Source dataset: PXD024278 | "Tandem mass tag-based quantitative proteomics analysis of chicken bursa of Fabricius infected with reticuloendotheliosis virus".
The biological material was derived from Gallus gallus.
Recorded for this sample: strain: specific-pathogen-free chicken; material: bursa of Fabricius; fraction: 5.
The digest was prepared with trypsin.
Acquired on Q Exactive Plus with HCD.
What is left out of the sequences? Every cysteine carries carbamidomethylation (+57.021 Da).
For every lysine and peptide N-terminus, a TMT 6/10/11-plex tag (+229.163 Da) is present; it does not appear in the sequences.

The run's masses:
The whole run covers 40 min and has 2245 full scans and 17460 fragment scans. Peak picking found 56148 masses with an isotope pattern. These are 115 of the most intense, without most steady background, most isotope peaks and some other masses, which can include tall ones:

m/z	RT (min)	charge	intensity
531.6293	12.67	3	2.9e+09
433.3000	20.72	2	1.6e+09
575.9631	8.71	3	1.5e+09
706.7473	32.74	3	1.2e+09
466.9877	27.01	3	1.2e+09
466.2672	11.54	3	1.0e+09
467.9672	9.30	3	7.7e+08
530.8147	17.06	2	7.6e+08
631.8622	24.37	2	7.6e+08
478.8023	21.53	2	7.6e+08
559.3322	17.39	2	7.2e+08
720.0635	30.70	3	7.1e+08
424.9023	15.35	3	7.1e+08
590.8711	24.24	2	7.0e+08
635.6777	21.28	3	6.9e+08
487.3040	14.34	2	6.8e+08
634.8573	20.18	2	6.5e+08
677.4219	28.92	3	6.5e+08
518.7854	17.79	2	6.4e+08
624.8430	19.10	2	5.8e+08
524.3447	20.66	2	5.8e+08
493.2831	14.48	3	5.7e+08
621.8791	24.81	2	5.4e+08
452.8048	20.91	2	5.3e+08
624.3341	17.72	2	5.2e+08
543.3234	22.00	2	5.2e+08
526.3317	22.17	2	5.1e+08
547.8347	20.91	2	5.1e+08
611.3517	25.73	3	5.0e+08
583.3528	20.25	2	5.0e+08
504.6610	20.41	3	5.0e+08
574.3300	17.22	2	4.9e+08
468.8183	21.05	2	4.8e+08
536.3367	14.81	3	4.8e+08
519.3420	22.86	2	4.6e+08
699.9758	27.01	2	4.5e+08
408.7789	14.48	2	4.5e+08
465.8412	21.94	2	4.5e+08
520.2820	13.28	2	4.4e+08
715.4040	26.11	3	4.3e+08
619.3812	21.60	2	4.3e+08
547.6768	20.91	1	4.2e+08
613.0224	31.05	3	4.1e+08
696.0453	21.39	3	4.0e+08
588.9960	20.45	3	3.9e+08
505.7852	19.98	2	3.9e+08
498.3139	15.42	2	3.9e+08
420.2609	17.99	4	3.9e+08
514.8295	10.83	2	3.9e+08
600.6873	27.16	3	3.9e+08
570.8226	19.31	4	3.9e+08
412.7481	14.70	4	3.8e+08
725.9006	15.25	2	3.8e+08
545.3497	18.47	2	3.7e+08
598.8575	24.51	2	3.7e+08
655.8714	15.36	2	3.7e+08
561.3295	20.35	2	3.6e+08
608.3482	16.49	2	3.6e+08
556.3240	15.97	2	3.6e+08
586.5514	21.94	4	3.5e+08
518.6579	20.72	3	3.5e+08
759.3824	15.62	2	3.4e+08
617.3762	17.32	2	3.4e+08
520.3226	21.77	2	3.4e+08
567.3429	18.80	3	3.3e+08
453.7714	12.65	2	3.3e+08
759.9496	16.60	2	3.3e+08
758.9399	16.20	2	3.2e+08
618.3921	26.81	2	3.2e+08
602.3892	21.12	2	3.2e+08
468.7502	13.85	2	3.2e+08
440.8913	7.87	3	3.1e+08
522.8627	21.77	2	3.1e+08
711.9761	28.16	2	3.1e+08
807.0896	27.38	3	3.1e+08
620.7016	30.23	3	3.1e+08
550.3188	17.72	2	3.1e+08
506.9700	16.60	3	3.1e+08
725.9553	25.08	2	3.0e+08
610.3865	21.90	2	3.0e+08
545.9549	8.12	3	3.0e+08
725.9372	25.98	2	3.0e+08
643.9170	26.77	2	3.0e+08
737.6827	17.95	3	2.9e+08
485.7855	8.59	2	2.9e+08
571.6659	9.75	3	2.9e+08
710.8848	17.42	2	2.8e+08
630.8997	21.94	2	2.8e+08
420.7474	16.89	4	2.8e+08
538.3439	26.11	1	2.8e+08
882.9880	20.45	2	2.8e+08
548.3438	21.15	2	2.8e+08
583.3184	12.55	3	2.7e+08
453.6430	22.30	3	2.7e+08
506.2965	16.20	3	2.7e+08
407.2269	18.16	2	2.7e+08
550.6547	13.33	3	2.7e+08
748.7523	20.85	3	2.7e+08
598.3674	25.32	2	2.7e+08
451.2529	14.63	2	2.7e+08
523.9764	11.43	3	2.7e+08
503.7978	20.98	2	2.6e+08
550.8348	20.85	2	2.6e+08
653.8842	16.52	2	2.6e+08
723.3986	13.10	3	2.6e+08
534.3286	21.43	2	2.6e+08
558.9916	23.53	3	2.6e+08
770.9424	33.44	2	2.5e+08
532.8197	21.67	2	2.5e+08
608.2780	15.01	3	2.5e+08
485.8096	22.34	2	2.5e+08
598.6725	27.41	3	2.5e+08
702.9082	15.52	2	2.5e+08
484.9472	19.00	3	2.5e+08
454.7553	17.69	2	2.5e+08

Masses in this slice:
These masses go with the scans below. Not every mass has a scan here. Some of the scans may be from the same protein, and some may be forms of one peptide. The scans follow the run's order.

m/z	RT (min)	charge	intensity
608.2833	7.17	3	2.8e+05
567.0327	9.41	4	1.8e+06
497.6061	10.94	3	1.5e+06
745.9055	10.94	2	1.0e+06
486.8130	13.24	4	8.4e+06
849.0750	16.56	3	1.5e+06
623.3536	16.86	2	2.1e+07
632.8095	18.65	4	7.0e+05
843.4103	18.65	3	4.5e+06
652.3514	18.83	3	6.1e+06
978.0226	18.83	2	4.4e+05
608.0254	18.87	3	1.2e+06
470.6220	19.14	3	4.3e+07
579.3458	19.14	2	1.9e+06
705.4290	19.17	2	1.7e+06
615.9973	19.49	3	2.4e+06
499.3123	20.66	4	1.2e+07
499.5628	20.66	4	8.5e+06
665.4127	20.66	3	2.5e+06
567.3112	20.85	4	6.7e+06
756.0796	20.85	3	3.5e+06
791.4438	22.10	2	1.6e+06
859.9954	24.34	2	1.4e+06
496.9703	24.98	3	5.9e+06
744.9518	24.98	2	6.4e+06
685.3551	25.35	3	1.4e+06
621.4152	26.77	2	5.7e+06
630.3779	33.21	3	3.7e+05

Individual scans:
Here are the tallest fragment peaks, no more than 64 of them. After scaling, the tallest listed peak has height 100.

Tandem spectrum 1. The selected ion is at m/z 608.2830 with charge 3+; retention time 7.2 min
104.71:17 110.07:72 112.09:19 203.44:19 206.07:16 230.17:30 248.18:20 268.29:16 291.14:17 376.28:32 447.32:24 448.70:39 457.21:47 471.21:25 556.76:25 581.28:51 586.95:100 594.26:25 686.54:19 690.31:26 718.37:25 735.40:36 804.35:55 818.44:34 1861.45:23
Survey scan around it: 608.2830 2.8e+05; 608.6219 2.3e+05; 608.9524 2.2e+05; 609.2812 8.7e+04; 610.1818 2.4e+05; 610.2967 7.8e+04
Top hit: NEGCNHM(+15.99)QCAK, almost certain
Source protein: Ankyrin repeat and IBR domain-containing protein 1 (ANKIB1, A0A8V0XIA2)
Identified fragments: 110.07 imm(H); 230.17 tag ion; 376.28 y1; 447.32 y2; 471.21 b6^2; 586.95 parent-CH4SO^3; 690.31 b4; 718.37 y4-NH3; 735.40 y4; 804.35 b5; 818.44 y5-CH4SO

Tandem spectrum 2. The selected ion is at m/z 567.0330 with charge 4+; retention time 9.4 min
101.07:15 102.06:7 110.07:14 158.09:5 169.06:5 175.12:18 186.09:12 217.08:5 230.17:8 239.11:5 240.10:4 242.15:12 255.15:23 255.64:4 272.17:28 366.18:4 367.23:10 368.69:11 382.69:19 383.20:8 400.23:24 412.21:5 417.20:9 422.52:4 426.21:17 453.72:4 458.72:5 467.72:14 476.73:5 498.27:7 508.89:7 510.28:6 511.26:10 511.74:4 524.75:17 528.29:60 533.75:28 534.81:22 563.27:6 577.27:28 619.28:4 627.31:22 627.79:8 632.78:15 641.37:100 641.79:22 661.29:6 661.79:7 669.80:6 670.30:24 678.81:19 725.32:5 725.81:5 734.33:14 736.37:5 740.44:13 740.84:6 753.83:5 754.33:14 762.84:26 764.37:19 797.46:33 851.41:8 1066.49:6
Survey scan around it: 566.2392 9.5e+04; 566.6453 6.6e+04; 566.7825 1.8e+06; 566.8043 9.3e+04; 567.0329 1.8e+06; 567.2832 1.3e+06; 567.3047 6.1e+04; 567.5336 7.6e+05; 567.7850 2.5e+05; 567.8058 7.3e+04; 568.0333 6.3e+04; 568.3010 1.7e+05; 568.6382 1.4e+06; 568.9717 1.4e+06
Top hit: HMEHSTNSEGQGVLQQPR via the M+1 peak, almost certain
Source protein: Solute carrier family 15 member 4 (SLC15A4, A0A8V0ZFZ8)
Identified fragments: 101.07 imm(Q); 102.06 imm(E); 110.07 imm(H); 158.09 y1-NH3; 175.12 y1; 186.09 internal GQ; 217.08 internal SE; 230.17 tag ion; 242.15 internal LQ; 255.15 y2-NH3; 272.17 y2; 367.23 b1; 382.69 b4^2; 383.20 y3-NH3; 400.23 y3; 417.20 b5-H2O^2; 426.21 b5^2; 467.72 b6-H2O^2; 476.73 b6^2; 498.27 b2; 508.89 b12^3; 510.28 y4-H2O; 511.26 y4-NH3; 524.75 b7-H2O^2; 528.29 y4; 533.75 b7^2; 577.27 b8^2; 627.31 b3; 632.78 b9-H2O^2; 641.37 y5; 641.79 b9^2; 661.29 b10-H2O^2; 661.79 b10-NH3^2; 670.30 b10^2; 725.32 b11-H2O^2; 725.81 b11-NH3^2; 734.33 b11^2; 740.44 y6; 753.83 b12-H2O^2; 754.33 b12-NH3^2; 762.84 b12^2; 764.37 b4; 797.46 y7; 1066.49 b7

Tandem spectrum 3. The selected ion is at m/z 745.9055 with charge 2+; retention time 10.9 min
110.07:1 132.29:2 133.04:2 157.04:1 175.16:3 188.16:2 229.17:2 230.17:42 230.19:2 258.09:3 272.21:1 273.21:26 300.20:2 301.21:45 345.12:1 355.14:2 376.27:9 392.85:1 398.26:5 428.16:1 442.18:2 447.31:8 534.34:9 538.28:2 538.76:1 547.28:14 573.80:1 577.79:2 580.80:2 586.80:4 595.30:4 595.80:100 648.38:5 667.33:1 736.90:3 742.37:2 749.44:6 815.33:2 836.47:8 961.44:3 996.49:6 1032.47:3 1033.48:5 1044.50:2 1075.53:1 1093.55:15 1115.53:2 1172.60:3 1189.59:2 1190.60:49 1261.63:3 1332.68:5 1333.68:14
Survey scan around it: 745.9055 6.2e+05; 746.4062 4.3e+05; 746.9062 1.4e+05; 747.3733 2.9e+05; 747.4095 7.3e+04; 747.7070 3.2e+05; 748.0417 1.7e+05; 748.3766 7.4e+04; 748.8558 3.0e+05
Top hit: APPCSTNSAK, almost certain
Source protein: Nucleolar transcription factor 1 (UBTF, A0A8V1A889)
Identified fragments: 133.04 imm(C(cam)); 230.17 tag ion; 258.09 internal PC; 273.21 a1; 301.21 b1; 345.12 internal PCS; 355.14 internal PPC; 376.27 y1; 398.26 b2; 442.18 internal PPCS; 447.31 y2; 534.34 y3; 538.28 y8-H2O^2; 538.76 y8-NH3^2; 547.28 y8^2; 586.80 y9-H2O^2; 595.80 y9^2; 648.38 y4; 736.90 parent-H2O^2; 742.37 b5; 749.44 y5; 836.47 y6; 996.49 y7; 1044.50 b8; 1075.53 y8-H2O; 1093.55 y8; 1115.53 b9; 1172.60 y9-H2O; 1190.60 y9

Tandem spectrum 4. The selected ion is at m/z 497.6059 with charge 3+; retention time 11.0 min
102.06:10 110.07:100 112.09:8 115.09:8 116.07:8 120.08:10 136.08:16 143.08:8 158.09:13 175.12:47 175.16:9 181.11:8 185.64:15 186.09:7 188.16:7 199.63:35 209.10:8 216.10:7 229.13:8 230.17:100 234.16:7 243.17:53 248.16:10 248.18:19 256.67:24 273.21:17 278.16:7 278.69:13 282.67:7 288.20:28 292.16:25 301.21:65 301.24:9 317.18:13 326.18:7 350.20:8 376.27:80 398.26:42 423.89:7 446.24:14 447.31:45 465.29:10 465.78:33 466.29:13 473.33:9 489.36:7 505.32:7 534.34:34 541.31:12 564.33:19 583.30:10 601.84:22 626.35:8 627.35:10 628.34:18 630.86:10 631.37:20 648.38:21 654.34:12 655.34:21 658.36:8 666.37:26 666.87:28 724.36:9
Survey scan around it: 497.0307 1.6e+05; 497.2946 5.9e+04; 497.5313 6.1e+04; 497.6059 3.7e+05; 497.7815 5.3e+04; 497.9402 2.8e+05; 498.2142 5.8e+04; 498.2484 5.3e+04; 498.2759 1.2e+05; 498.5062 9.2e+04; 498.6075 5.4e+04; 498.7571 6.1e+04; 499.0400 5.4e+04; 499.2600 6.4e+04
The same neutral mass as scan 3, at another charge and at about the same time. Recurring here: scan 3's b1, b2, y1, y2, y3 and y4.
Top hit: APPCSTNSAK, almost certain
Source protein: Nucleolar transcription factor 1 (UBTF, A0A8V1A889)
Identified fragments: 230.17 tag ion; 273.21 a1; 301.21 b1; 376.27 y1; 398.26 b2; 447.31 y2; 534.34 y3; 627.35 a4; 631.37 y4-NH3; 648.38 y4; 655.34 b4; 724.36 b5-H2O

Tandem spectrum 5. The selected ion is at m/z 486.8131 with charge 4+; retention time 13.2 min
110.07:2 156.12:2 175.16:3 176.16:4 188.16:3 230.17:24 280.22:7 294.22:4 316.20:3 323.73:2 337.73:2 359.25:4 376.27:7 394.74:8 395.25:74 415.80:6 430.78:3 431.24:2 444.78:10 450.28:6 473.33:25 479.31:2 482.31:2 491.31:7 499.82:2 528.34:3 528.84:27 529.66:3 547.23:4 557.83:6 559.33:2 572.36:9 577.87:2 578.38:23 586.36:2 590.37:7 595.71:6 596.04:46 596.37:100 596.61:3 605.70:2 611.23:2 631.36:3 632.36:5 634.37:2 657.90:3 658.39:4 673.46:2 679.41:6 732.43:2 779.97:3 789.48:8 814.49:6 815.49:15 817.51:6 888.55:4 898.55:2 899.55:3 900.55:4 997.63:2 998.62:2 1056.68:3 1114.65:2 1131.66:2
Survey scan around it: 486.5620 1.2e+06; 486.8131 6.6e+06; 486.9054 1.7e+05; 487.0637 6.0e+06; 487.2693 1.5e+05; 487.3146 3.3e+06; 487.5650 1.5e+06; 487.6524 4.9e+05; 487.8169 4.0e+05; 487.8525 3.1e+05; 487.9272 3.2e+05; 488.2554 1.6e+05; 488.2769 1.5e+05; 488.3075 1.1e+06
Top hit: KSDVPEKPK, almost certain
Source protein: Nucleolar transcription factor 1 (UBTF, A0A8V1A889)
Identified fragments: 230.17 tag ion; 294.22 b1^2; 337.73 b2^2; 359.25 y1-NH3; 376.27 y1; 395.25 b3^2; 415.80 y3^2; 444.78 b4^2; 473.33 y2; 482.31 parent-H2O^4; 491.31 b7^3; 528.84 y5^2; 557.83 b6^2; 578.38 y6^2; 679.41 y8^2; 789.48 b3; 888.55 b4; 1056.68 y5; 1114.65 b6

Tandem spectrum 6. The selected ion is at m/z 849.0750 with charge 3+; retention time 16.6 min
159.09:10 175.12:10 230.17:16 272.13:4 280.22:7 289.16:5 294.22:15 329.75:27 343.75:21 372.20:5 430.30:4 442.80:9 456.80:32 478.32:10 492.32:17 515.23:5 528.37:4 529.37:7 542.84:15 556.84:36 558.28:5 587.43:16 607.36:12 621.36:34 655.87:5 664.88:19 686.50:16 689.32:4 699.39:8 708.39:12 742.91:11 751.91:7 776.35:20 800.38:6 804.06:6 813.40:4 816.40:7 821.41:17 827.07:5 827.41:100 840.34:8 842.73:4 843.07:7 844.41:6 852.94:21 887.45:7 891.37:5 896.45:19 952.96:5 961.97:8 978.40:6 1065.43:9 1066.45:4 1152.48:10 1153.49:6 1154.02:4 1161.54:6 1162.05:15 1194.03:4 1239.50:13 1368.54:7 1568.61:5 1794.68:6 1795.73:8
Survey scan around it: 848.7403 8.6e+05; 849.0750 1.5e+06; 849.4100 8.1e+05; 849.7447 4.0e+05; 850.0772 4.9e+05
Top hit: KVPEAEESSSSDSMWM(+15.99)NR via the M+1 peak, more likely than not; else KVPEAEESSSSDSM(+15.99)WMNR via the M+1 peak, less likely
Source protein: Cohesin subunit SA (STAG2, A0A8V0YJI9)
Identified fragments for the leading candidate: 159.09 imm(W); 175.12 y1; 230.17 tag ion; 272.13 y2-NH3; 289.16 y2; 294.22 b1^2; 343.75 b2^2; 372.20 y3-CH4SO; 456.80 b4^2; 492.32 b5^2; 556.84 b6^2; 558.28 y4-CH4SO; 587.43 b1; 621.36 b7^2; 655.87 b8-H2O^2; 664.88 b8^2; 686.50 b2; 689.32 y5-CH4SO; 699.39 b9-H2O^2; 708.39 b9^2; 742.91 b10-H2O^2; 751.91 b10^2; 776.35 y6-CH4SO; 827.41 parent-CH4SO^3; 840.34 y6; 843.07 parent-NH3^3; 852.94 b12^2; 887.45 b13-H2O^2; 891.37 y7-CH4SO; 896.45 b13^2; 961.97 b14^2; 978.40 y8-CH4SO; 1152.48 y10-CH4SO; 1239.50 y11-CH4SO; 1368.54 y12-CH4SO

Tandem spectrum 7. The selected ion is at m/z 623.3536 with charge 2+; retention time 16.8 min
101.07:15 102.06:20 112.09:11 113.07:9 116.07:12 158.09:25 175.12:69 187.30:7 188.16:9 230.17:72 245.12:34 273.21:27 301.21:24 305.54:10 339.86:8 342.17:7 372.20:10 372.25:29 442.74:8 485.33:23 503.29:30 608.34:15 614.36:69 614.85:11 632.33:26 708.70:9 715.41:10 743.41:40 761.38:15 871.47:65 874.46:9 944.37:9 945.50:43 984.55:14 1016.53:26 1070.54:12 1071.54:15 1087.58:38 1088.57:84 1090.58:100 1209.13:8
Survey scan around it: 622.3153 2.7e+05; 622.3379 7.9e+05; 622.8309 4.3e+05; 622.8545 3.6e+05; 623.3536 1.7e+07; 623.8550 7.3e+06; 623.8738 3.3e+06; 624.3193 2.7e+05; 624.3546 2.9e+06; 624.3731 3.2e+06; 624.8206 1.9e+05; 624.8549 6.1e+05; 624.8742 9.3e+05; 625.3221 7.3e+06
Top hit: AALEEQLSR, almost certain
Source protein: Myosin tail domain-containing protein (A0A8V1APT6)
Identified fragments: 101.07 imm(Q); 102.06 imm(E); 112.09 imm(R-NH3); 158.09 y1-NH3; 175.12 y1; 230.17 tag ion; 245.12 y2-NH3; 273.21 a1; 301.21 b1; 372.25 b2; 485.33 b3; 503.29 y4; 614.36 b4; 614.85 parent-NH3^2; 632.33 y5; 715.41 a5; 743.41 b5; 761.38 y6; 871.47 b6; 874.46 y7; 945.50 y8; 984.55 b7

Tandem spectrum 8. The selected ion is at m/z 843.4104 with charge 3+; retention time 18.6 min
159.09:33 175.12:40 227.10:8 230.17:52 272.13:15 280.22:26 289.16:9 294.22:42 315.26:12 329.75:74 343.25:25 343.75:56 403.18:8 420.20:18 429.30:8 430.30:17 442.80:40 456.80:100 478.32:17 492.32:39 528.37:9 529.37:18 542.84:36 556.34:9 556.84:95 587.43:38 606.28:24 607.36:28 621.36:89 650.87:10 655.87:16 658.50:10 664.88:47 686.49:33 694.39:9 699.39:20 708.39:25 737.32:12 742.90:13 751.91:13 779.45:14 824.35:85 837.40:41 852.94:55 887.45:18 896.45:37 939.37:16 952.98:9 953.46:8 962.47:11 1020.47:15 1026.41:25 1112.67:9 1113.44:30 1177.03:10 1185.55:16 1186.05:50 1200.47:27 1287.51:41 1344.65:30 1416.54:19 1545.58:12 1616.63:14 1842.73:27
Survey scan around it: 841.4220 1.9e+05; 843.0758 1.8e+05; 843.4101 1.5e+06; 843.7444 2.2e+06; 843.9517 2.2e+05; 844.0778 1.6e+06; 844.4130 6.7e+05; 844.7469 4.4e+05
Top hit: KVPEAEESSSSDSMWMNR, almost certain
Source protein: Cohesin subunit SA (STAG2, A0A8V0YJI9)
Identified fragments: 159.09 imm(W); 175.12 y1; 227.10 internal PE; 230.17 tag ion; 272.13 y2-NH3; 289.16 y2; 294.22 b1^2; 343.75 b2^2; 403.18 y3-NH3; 420.20 y3; 456.80 b4^2; 492.32 b5^2; 556.84 b6^2; 587.43 b1; 606.28 y4; 621.36 b7^2; 655.87 b8-H2O^2; 658.50 a2; 664.88 b8^2; 686.49 b2; 699.39 b9-H2O^2; 708.39 b9^2; 737.32 y5; 742.90 b10-H2O^2; 751.91 b10^2; 824.35 y6; 837.40 parent-H2O^3; 852.94 b12^2; 887.45 b13-H2O^2; 896.45 b13^2; 939.37 y7; 952.98 b14-H2O^2; 953.46 b14-NH3^2; 1026.41 y8; 1112.67 b6; 1113.44 y9; 1200.47 y10; 1287.51 y11; 1416.54 y12; 1545.58 y13; 1616.63 y14; 1842.73 y16

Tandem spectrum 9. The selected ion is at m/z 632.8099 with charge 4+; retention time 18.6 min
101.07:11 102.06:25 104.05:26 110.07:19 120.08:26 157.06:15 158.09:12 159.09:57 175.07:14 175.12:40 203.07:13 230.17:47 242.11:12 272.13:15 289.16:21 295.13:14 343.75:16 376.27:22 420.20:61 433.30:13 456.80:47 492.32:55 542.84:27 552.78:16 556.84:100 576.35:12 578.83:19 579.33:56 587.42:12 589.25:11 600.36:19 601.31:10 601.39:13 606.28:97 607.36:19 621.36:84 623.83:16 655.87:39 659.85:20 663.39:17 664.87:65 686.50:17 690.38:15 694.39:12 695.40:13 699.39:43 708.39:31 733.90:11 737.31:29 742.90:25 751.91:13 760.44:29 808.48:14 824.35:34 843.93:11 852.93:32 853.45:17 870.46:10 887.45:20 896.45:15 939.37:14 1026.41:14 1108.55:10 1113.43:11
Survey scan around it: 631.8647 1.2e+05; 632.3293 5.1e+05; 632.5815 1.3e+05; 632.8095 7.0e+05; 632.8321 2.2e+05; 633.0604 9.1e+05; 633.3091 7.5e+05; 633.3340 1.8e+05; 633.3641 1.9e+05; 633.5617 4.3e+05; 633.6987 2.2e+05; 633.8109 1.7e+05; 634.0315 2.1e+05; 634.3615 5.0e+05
Same neutral mass as scan 8, at another charge and at about the same time. Recurring here: scan 8's y2, y3, y4, y5, y6, y7, y8 and y9.
Top hit: KVPEAEESSSSDSMWMNR, almost certain
Source protein: Cohesin subunit SA (STAG2, A0A8V0YJI9)
Identified fragments: 102.06 imm(E); 104.05 imm(M); 157.06 internal SS-H2O; 158.09 y1-NH3; 159.09 imm(W); 175.07 internal SS; 175.12 y1; 203.07 internal SD; 230.17 tag ion; 272.13 y2-NH3; 289.16 y2; 295.13 y4-NH3^2; 343.75 b2^2; 420.20 y3; 456.80 b4^2; 492.32 b5^2; 556.84 b6^2; 587.42 b1; 589.25 y4-NH3; 606.28 y4; 621.36 b7^2; 655.87 b8-H2O^2; 664.87 b8^2; 686.50 b2; 699.39 b9-H2O^2; 708.39 b9^2; 737.31 y5; 742.90 b10-H2O^2; 751.91 b10^2; 824.35 y6; 843.93 b12-H2O^2; 852.93 b12^2; 887.45 b13-H2O^2; 896.45 b13^2; 939.37 y7; 1026.41 y8; 1113.43 y9

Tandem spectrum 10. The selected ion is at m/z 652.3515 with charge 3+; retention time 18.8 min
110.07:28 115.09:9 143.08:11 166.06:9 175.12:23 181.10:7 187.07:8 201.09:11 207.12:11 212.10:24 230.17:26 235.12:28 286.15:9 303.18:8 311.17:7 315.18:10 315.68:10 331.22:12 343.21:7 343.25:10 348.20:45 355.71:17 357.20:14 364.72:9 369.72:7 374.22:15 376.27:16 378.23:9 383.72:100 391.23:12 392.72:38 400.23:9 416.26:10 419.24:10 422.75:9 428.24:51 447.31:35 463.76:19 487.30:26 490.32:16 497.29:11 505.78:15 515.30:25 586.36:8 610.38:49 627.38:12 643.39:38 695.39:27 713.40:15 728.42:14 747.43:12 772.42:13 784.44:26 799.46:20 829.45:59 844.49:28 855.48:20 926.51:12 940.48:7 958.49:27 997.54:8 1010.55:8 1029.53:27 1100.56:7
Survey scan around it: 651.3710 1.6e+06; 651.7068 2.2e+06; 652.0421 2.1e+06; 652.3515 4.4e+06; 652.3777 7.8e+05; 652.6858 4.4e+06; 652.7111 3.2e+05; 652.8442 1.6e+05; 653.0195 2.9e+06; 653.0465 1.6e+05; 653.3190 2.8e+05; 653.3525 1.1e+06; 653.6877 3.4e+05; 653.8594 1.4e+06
Top hit: TPSPTAAAAEGEGVALQR, almost certain
Source protein: Solute carrier family 7 member 5 (SLC7A5, A0A8V0Y0Y6)
Identified fragments: 175.12 y1; 230.17 tag ion; 286.15 y2-NH3; 303.18 y2; 331.22 b1; 416.26 y3; 487.30 y4; 497.29 b3-H2O; 515.30 b3; 586.36 y5; 643.39 y6; 695.39 b5-H2O; 713.40 b5; 772.42 y7; 784.44 b6; 829.45 y8; 855.48 b7; 926.51 b8; 940.48 y9-H2O; 958.49 y9; 997.54 b9; 1029.53 y10; 1100.56 y11

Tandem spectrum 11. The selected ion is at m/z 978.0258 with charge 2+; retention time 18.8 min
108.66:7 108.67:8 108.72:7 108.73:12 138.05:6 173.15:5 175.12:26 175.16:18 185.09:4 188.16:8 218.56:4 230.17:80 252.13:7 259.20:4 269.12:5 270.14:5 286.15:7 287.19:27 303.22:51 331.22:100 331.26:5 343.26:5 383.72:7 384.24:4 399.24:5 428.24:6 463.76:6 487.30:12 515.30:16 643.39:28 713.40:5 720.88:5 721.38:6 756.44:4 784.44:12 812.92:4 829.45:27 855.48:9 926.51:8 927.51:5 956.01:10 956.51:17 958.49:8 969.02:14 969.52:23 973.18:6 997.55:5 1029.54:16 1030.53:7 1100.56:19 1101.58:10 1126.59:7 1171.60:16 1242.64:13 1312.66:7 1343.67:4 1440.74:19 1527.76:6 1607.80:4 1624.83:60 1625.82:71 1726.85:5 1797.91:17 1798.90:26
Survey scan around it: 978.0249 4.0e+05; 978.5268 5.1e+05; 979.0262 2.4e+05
Same neutral mass as scan 10, in a different charge state and at about the same time. Recurring here: that scan's b9, y1, y4, y6, y8, y9, y10 and y11.
Top hit: TPSPTAAAAEGEGVALQR, almost certain
Source protein: Solute carrier family 7 member 5 (SLC7A5, A0A8V0Y0Y6)
Identified fragments: 175.12 y1; 185.09 internal PS; 230.17 tag ion; 252.13 internal PTA-H2O; 270.14 internal PTA; 286.15 y2-NH3; 303.22 a1; 331.22 b1; 399.24 y3-NH3; 487.30 y4; 515.30 b3; 643.39 y6; 713.40 b5; 720.88 y15^2; 721.38 y15^2 13C; 756.44 a6; 784.44 b6; 812.92 y17^2; 829.45 y8; 855.48 b7; 926.51 b8; 958.49 y9; 969.02 parent-H2O^2; 969.52 parent-NH3^2; 997.55 b9; 1029.54 y10; 1100.56 y11; 1126.59 b10; 1171.60 y12; 1242.64 y13; 1312.66 b12; 1343.67 y14; 1440.74 y15; 1527.76 y16; 1607.80 y17-NH3; 1624.83 y17; 1625.82 y17 13C

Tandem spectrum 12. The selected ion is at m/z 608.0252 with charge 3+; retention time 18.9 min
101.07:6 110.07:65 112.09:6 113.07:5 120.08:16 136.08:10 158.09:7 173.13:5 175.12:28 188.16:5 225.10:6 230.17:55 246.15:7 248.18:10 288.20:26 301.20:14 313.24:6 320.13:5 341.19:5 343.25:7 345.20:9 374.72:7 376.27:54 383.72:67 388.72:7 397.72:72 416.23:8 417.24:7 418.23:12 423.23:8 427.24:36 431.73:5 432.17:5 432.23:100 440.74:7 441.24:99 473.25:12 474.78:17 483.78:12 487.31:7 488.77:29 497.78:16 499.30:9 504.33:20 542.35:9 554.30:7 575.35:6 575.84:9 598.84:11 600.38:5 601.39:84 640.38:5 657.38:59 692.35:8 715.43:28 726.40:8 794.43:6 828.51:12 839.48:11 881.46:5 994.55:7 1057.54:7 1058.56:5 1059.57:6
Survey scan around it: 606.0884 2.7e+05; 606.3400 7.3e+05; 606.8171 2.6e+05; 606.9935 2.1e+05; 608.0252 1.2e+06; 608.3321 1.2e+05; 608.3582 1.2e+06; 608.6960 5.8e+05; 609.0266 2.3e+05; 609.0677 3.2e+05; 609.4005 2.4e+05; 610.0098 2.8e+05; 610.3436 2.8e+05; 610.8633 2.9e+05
Top hit: LAQDHSILNPQK, almost certain
Source protein: Ubiquitin carboxyl-terminal hydrolase (USP49, A0A8V1AB95)
Identified fragments: 101.07 imm(Q); 110.07 imm(H); 225.10 internal HS; 230.17 tag ion; 301.20 y3^2; 343.25 b1; 376.27 y1; 388.72 b5-H2O^2; 397.72 b5^2; 432.23 b6-H2O^2; 441.24 b6^2; 487.31 y2-NH3; 488.77 b7-H2O^2; 497.78 b7^2; 504.33 y2; 542.35 b3; 601.39 y3; 657.38 b4; 715.43 y4; 794.43 b5; 828.51 y5; 881.46 b6; 994.55 b7

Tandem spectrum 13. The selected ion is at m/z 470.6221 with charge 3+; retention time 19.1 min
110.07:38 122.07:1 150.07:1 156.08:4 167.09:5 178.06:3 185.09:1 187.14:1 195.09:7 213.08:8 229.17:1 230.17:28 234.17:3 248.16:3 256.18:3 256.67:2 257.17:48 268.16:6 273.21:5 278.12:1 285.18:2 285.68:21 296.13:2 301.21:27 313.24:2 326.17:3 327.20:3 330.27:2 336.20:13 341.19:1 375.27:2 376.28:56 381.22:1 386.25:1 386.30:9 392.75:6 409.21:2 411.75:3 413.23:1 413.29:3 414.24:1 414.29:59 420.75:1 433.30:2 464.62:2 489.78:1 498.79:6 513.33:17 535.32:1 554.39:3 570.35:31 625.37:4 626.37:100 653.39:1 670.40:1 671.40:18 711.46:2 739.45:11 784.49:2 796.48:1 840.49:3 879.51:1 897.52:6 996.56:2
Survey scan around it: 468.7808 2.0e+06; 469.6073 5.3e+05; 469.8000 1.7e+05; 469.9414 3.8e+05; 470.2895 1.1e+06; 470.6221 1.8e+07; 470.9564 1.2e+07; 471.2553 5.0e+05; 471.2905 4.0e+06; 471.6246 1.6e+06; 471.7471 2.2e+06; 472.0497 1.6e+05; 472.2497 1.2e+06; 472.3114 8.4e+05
Top hit: AIPDITGHK, almost certain
Source protein: Neuroplastin (NPTN, F1NI46)
Identified fragments: 110.07 imm(H); 167.09 internal GH-CO; 185.09 internal PD-CO; 195.09 internal GH; 213.08 internal PD; 230.17 tag ion; 257.17 y2^2; 273.21 a1; 278.12 internal TGH-H2O; 285.68 y3^2; 296.13 internal TGH; 301.21 b1; 326.17 internal IPD; 327.20 y4-H2O^2; 336.20 y4^2; 376.28 y1; 386.30 a2; 392.75 y5^2; 414.29 b2; 464.62 parent-H2O^3; 489.78 y7-H2O^2; 498.79 y7^2; 513.33 y2; 570.35 y3; 626.37 b4; 653.39 y4-H2O; 671.40 y4; 711.46 a5; 739.45 b5; 784.49 y5; 840.49 b6; 879.51 b7-H2O; 897.52 b7; 996.56 y7

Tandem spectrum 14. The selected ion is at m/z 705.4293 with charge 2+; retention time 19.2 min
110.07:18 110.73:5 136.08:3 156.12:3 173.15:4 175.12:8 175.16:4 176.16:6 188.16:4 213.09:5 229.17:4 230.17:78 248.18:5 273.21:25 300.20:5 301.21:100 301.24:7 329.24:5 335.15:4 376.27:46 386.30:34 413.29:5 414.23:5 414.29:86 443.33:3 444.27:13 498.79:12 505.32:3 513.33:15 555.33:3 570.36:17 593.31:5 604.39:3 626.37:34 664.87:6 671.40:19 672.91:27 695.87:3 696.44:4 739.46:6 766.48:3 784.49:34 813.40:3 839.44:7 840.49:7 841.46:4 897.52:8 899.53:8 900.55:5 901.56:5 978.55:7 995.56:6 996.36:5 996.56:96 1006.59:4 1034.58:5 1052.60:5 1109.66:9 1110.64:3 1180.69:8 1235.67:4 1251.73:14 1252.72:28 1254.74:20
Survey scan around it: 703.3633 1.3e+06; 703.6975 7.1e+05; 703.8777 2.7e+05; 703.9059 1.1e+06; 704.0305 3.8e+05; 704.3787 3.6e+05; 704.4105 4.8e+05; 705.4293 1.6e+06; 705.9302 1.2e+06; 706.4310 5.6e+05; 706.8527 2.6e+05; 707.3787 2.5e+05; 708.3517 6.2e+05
Same neutral mass as scan 13, in a different charge state and at about the same time. Recurring here: scan 13's b7, y1, y2, y3, y4, y5, y7 and y7^2.
Top hit: AIPDITGHK, almost certain
Source protein: Neuroplastin (NPTN, F1NI46)
Identified fragments: 110.07 imm(H); 213.09 internal PD; 230.17 tag ion; 273.21 a1; 301.21 b1; 376.27 y1; 386.30 a2; 414.29 b2; 498.79 y7^2; 513.33 y2; 555.33 y8^2; 570.36 y3; 626.37 b4; 671.40 y4; 739.46 b5; 766.48 y5-H2O; 784.49 y5; 897.52 b7; 978.55 y7-H2O; 996.56 y7; 1006.59 a8; 1034.58 b8; 1109.66 y8

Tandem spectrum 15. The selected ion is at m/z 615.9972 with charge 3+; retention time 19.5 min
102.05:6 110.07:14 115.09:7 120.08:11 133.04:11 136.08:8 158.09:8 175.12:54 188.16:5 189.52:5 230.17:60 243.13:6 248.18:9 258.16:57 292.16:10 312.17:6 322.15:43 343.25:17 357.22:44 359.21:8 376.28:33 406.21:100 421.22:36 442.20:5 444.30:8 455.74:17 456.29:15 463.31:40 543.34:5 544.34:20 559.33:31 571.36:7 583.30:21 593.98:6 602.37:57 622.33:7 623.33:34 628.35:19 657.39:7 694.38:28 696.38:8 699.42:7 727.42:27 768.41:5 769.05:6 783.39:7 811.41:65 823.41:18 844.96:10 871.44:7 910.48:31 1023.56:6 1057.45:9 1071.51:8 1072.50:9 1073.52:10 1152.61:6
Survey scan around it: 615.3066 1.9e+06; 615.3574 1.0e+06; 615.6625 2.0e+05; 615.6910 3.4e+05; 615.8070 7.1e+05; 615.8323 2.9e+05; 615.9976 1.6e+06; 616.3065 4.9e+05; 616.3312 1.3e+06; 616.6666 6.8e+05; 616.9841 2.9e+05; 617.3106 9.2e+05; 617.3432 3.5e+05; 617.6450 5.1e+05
Top hit: HTDIDVLEACSK, almost certain
Source protein: Cohesin subunit SA (STAG2, A0A8V0YJI9)
Identified fragments: 102.05 imm(E); 110.07 imm(H); 133.04 imm(C(cam)); 230.17 tag ion; 292.16 b3^2; 312.17 y3^2; 376.28 y1; 406.21 b5^2; 455.74 b6^2; 463.31 y2; 583.30 b3; 623.33 y3; 694.38 y4; 696.38 b4; 811.41 b5; 823.41 y5; 910.48 b6; 1023.56 b7; 1152.61 b8

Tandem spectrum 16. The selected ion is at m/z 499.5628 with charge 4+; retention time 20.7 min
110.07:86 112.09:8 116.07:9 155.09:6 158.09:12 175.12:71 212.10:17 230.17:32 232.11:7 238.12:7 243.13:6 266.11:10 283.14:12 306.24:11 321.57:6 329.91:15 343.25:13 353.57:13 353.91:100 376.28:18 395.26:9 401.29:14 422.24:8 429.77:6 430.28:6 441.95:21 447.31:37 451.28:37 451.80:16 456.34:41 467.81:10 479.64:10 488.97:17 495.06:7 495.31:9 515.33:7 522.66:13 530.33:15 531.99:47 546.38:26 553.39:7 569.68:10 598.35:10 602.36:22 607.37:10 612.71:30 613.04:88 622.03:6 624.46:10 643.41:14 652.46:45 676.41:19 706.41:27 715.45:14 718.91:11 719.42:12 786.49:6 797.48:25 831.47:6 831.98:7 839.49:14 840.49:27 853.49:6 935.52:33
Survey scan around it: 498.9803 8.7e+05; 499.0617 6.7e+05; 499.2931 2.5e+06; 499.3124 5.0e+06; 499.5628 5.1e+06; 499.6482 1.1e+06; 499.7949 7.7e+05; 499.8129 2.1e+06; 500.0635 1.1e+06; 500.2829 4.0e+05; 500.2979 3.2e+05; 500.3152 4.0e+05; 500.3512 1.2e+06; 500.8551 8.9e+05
Top hit: KKDYEIELLR via the M+1 peak, almost certain
Source protein: Nucleolar transcription factor 1 (UBTF, A0A8V1A889)
Identified fragments: 112.09 imm(R-NH3); 158.09 y1-NH3; 175.12 y1; 230.17 tag ion; 353.91 b3^3; 401.29 y3; 451.28 b5^3; 488.97 b6^3; 495.06 parent-NH3^4; 495.31 parent-NH3^4 13C; 530.33 y4; 531.99 b7^3; 569.68 b8^3; 643.41 y5; 676.41 b5^2; 797.48 b7^2; 935.52 y7

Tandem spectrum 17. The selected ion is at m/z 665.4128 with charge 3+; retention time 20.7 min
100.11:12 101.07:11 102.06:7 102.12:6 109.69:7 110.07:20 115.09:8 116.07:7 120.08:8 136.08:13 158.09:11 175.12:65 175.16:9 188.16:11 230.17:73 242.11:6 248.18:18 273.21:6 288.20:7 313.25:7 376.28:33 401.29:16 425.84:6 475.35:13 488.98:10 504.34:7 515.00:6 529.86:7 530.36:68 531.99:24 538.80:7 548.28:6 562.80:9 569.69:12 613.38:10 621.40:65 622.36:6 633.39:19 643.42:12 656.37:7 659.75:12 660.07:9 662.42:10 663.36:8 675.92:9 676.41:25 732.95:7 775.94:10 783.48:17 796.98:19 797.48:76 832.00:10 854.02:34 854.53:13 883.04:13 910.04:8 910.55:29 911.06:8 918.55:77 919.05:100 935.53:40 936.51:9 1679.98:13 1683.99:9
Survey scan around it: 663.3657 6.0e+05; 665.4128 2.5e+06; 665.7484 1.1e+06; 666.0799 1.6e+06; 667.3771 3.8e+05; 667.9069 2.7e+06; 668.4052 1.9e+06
Top hit: KKDYEIELLR, almost certain
Source protein: Nucleolar transcription factor 1 (UBTF, A0A8V1A889)
Identified fragments: 102.06 imm(E); 136.08 imm(Y); 158.09 y1-NH3; 175.12 y1; 230.17 tag ion; 288.20 y2; 401.29 y3; 530.36 b3^2; 643.42 y5; 659.75 parent-NH3^3; 676.41 b5^2; 732.95 b6^2; 797.48 b7^2; 854.02 b8^2; 910.55 b9^2; 935.53 y7

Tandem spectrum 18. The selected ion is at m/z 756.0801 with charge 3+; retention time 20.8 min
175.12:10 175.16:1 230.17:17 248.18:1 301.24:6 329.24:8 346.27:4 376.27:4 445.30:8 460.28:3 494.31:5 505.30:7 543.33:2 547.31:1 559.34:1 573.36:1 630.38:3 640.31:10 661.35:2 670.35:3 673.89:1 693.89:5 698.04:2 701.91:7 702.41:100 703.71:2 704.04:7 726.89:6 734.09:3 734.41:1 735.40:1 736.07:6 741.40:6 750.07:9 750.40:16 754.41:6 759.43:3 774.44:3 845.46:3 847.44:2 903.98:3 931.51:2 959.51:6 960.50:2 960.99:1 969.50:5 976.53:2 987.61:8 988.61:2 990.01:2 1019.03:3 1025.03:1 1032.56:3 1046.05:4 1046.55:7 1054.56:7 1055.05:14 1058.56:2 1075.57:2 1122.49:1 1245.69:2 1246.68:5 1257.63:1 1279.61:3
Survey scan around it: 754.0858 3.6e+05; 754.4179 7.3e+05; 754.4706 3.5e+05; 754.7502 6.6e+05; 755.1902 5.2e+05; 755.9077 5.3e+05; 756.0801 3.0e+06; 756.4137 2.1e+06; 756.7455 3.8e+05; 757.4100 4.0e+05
Top hit: VMLGETNPADSKPGTIR, carrying a sodium ion in place of a proton (+21.982 Da) at an undetermined site, highly likely
Source protein: Nucleoside diphosphate kinase (O57535)
Identified fragments: 175.12 y1; 230.17 tag ion; 301.24 a1; 329.24 b1; 460.28 b2; 494.31 y7^2; 543.33 y5; 573.36 b3; 630.38 b4; 741.40 b5-H2O; 750.07 parent-H2O^3; 750.40 parent-NH3^3; 754.41 y12^2; 759.43 b5; 847.44 y14^2; 903.98 y15^2; 960.50 y16-H2O^2; 960.99 y16-NH3^2; 969.50 y16^2; 987.61 y7; 990.01 b15^2; 1046.55 b16^2; 1054.56 b8-NH3; 1279.61 b10

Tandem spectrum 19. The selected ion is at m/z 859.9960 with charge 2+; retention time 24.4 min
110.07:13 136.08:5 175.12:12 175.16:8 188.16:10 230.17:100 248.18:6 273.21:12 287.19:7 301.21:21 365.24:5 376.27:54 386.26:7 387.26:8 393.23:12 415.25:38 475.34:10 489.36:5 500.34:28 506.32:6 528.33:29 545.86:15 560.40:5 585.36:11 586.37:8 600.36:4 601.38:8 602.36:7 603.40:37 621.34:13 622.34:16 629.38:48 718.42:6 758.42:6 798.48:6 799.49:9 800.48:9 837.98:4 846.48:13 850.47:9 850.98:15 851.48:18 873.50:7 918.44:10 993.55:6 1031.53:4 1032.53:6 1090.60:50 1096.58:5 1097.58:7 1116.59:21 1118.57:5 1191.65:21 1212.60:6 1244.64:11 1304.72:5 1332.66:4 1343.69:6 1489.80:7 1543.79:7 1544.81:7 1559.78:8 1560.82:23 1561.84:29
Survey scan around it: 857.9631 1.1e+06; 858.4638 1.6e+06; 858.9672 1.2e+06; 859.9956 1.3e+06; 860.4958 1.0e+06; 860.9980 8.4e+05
Top hit: ANITPFGADQVK, almost certain
Source protein: Solute carrier family 15 member 4 (SLC15A4, A0A8V0ZFZ8)
Identified fragments: 230.17 tag ion; 273.21 a1; 301.21 b1; 376.27 y1; 415.25 b2; 475.34 y2; 500.34 a3; 528.33 b3; 586.37 y3-NH3; 603.40 y3; 629.38 b4; 718.42 y4; 846.48 y6; 851.48 parent-NH3^2; 873.50 b6; 993.55 y7; 1090.60 y8; 1116.59 b9; 1191.65 y9; 1244.64 b10

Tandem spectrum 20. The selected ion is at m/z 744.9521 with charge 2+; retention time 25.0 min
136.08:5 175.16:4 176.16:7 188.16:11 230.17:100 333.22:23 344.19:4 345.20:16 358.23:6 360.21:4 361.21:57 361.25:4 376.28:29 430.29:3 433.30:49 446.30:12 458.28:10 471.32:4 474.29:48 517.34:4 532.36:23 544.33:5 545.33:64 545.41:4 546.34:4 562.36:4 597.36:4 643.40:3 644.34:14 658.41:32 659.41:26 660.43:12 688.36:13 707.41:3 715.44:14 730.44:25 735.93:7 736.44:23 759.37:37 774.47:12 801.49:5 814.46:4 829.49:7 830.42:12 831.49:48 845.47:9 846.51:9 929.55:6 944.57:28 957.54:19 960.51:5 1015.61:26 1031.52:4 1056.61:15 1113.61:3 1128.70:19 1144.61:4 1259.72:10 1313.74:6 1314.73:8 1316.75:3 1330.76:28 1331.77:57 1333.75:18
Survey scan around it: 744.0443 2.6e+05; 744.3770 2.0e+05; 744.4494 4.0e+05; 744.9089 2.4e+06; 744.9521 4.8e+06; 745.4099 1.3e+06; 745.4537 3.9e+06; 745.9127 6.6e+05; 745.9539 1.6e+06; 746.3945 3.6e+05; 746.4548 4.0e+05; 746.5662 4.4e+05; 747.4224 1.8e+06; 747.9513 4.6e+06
Top hit: MLALGNQVGK, almost certain
Source protein: Polycomb protein EED (EED, Q5ZKH3)
Identified fragments: 230.17 tag ion; 333.22 a1; 361.21 b1; 376.28 y1; 433.30 y2; 446.30 a2; 474.29 b2; 517.34 a3; 532.36 y3; 545.33 b3; 643.40 y4-NH3; 658.41 b4; 715.44 b5; 736.44 parent-NH3^2; 774.47 y5; 814.46 y6-NH3; 829.49 b6; 831.49 y6; 944.57 y7; 957.54 b7; 1015.61 y8; 1056.61 b8; 1128.70 y9
Further peaks fit a co-eluting peptide: DLADDAPWK (2+), giving 458.28 b2; 644.34 b4; 659.41 y3; 730.44 y4; 759.37 b5; 845.47 y5; 1144.61 y8

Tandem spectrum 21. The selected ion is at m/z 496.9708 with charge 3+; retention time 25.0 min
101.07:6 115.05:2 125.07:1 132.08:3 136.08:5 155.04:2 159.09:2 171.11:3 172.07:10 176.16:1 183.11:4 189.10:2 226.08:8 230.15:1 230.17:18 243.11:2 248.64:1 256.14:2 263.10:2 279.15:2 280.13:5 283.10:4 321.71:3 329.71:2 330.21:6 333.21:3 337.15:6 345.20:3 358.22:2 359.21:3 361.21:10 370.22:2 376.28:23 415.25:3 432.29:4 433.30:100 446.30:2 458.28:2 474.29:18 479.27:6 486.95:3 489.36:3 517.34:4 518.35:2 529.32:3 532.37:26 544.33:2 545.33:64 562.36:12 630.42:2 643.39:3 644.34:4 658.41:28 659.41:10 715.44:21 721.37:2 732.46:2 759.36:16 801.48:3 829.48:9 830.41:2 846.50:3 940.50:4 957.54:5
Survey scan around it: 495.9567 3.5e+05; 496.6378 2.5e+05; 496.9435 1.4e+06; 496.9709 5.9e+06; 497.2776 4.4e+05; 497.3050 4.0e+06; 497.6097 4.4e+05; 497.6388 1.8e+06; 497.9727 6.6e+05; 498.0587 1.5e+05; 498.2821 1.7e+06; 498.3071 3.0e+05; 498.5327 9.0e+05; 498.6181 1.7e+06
The same neutral mass as scan 20, in a different charge state and at about the same time. Shared peaks include that scan's b3, b4, b5, b6, b7, y1, y2 and y3.
Top hit: MLALGNQVGK, almost certain
Source protein: Polycomb protein EED (EED, Q5ZKH3)
Identified fragments: 101.07 imm(Q); 171.11 internal LG; 172.07 internal GN; 230.17 tag ion; 243.11 internal NQ; 333.21 a1; 361.21 b1; 376.28 y1; 433.30 y2; 446.30 a2; 474.29 b2; 517.34 a3; 532.37 y3; 545.33 b3; 630.42 a4; 643.39 y4-NH3; 658.41 b4; 715.44 b5; 829.48 b6; 940.50 b7-NH3; 957.54 b7
Further peaks fit a co-eluting peptide: DLADDAPWK (3+), giving 458.28 b2; 529.32 b3; 562.36 y2; 644.34 b4; 659.41 y3; 830.41 b6

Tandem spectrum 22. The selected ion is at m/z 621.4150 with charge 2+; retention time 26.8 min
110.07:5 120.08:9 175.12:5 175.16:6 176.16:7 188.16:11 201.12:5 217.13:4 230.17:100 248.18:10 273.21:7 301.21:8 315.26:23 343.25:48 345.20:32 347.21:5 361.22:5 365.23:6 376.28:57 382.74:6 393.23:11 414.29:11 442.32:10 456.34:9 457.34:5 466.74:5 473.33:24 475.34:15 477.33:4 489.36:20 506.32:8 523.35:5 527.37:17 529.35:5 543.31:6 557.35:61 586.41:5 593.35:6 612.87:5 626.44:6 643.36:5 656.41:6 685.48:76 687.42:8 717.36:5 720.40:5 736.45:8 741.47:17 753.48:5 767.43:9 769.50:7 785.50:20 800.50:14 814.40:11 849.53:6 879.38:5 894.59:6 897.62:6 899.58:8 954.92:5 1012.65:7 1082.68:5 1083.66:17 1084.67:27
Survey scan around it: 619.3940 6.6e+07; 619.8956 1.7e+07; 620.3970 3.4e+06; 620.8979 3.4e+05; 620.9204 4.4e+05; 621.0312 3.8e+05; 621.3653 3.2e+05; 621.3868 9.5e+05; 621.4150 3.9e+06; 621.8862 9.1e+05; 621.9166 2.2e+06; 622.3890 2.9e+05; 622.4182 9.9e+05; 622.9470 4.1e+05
Top hit: LVDPVLK, about even
Source protein: Solute carrier family 15 member 4 (SLC15A4, A0A8V0ZFZ8), if the peptide is right
Identified fragments: 230.17 tag ion; 315.26 a1; 343.25 b1; 376.28 y1; 442.32 b2; 489.36 y2; 529.35 a3; 557.35 b3; 685.48 y4; 753.48 b5; 800.50 y5; 899.58 y6

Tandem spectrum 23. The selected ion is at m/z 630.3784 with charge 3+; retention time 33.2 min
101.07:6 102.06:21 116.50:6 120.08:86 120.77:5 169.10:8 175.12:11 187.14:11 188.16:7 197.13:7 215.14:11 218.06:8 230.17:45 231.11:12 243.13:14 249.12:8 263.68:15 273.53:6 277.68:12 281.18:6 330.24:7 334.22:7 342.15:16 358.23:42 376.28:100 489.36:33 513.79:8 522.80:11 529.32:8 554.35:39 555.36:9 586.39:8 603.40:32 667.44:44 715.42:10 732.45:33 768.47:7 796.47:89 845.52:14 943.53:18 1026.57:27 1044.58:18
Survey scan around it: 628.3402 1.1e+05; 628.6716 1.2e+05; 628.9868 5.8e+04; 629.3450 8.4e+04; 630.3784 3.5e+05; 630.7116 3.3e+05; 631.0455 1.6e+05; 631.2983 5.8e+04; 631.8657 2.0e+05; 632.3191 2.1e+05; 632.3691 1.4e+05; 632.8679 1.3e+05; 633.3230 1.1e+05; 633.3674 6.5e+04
Top hit: QPVLEFTLENLK, almost certain
Source protein: KAT8 regulatory NSL complex subunit 1 (KANSL1, A0A3Q2UI25)
Identified fragments: 101.07 imm(Q); 102.06 imm(E); 120.08 imm(F); 187.14 internal TL-CO; 197.13 internal PV; 215.14 internal TL; 230.17 tag ion; 231.11 internal FT-H2O; 243.13 internal LE; 249.12 internal FT; 330.24 a1; 358.23 b1; 376.28 y1; 489.36 y2; 554.35 b3; 586.39 y3-NH3; 603.40 y3; 667.44 b4; 715.42 y4-NH3; 732.45 y4; 796.47 b5; 845.52 y5; 943.53 b6; 1026.57 b7-H2O; 1044.58 b7

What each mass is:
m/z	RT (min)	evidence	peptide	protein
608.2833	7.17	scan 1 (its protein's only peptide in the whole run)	NEGCNHM(+15.99)QCAK	ANKIB1 (rests on one peptide)
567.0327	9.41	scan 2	HMEHSTNSEGQGVLQQPR via the M+1 peak	SLC15A4
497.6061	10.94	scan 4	APPCSTNSAK	UBTF
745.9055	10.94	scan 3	APPCSTNSAK	UBTF
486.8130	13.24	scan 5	KSDVPEKPK	UBTF
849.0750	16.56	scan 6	KVPEAEESSSSDSMWM(+15.99)NR via the M+1 peak (site uncertain)	STAG2
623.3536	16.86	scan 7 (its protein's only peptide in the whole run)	AALEEQLSR	Myosin tail domain-containing protein (A0A8V1APT6) (rests on one peptide)
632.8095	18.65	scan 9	KVPEAEESSSSDSMWMNR	STAG2
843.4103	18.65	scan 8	KVPEAEESSSSDSMWMNR	STAG2
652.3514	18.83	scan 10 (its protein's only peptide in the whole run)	TPSPTAAAAEGEGVALQR	SLC7A5 (rests on one peptide)
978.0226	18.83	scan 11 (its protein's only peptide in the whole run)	TPSPTAAAAEGEGVALQR	SLC7A5 (rests on one peptide)
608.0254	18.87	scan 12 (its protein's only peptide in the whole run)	LAQDHSILNPQK	USP49 (rests on one peptide)
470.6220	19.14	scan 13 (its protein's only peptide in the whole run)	AIPDITGHK	NPTN (rests on one peptide)
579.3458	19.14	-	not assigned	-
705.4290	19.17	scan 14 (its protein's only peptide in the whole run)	AIPDITGHK	NPTN (rests on one peptide)
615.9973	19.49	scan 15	HTDIDVLEACSK	STAG2
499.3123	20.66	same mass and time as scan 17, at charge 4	KKDYEIELLR	UBTF
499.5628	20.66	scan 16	KKDYEIELLR via the M+1 peak	UBTF
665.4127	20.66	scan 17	KKDYEIELLR	UBTF
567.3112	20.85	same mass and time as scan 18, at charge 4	VMLGETNPADSKPGTIR, carrying a sodium ion in place of a proton (+21.982 Da) at an undetermined site	Nucleoside diphosphate kinase (O57535)
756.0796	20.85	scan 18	VMLGETNPADSKPGTIR with a sodium ion in place of a proton (+21.982 Da) (unlocalised)	Nucleoside diphosphate kinase (O57535)
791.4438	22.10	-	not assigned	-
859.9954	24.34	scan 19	ANITPFGADQVK	SLC15A4
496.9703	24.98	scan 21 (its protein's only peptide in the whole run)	MLALGNQVGK	EED (rests on one peptide)
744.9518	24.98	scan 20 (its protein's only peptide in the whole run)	MLALGNQVGK	EED (rests on one peptide)
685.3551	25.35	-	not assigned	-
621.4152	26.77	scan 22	LVDPVLK (uncertain)	SLC15A4, if the peptide is right
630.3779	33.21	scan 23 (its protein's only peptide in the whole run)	QPVLEFTLENLK	KANSL1 (rests on one peptide)

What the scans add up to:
- Scans 2 and 19: 2 peptides of Solute carrier family 15 member 4 (SLC15A4, A0A8V0ZFZ8). These scans cover residues 181-192 and 282-299 of its 592 residues. Scan 22 may belong here too.
- Scans 3, 4, 5, 16 and 17: 3 peptides of Nucleolar transcription factor 1 (UBTF, A0A8V1A889). These scans cover residues 166-174, 325-334 and 524-533 of its 774 residues.
- Scans 6, 8, 9 and 15: 2 peptides of Cohesin subunit SA (STAG2, A0A8V0YJI9). These scans cover residues 620-631 and 1080-1097 of its 1260 residues.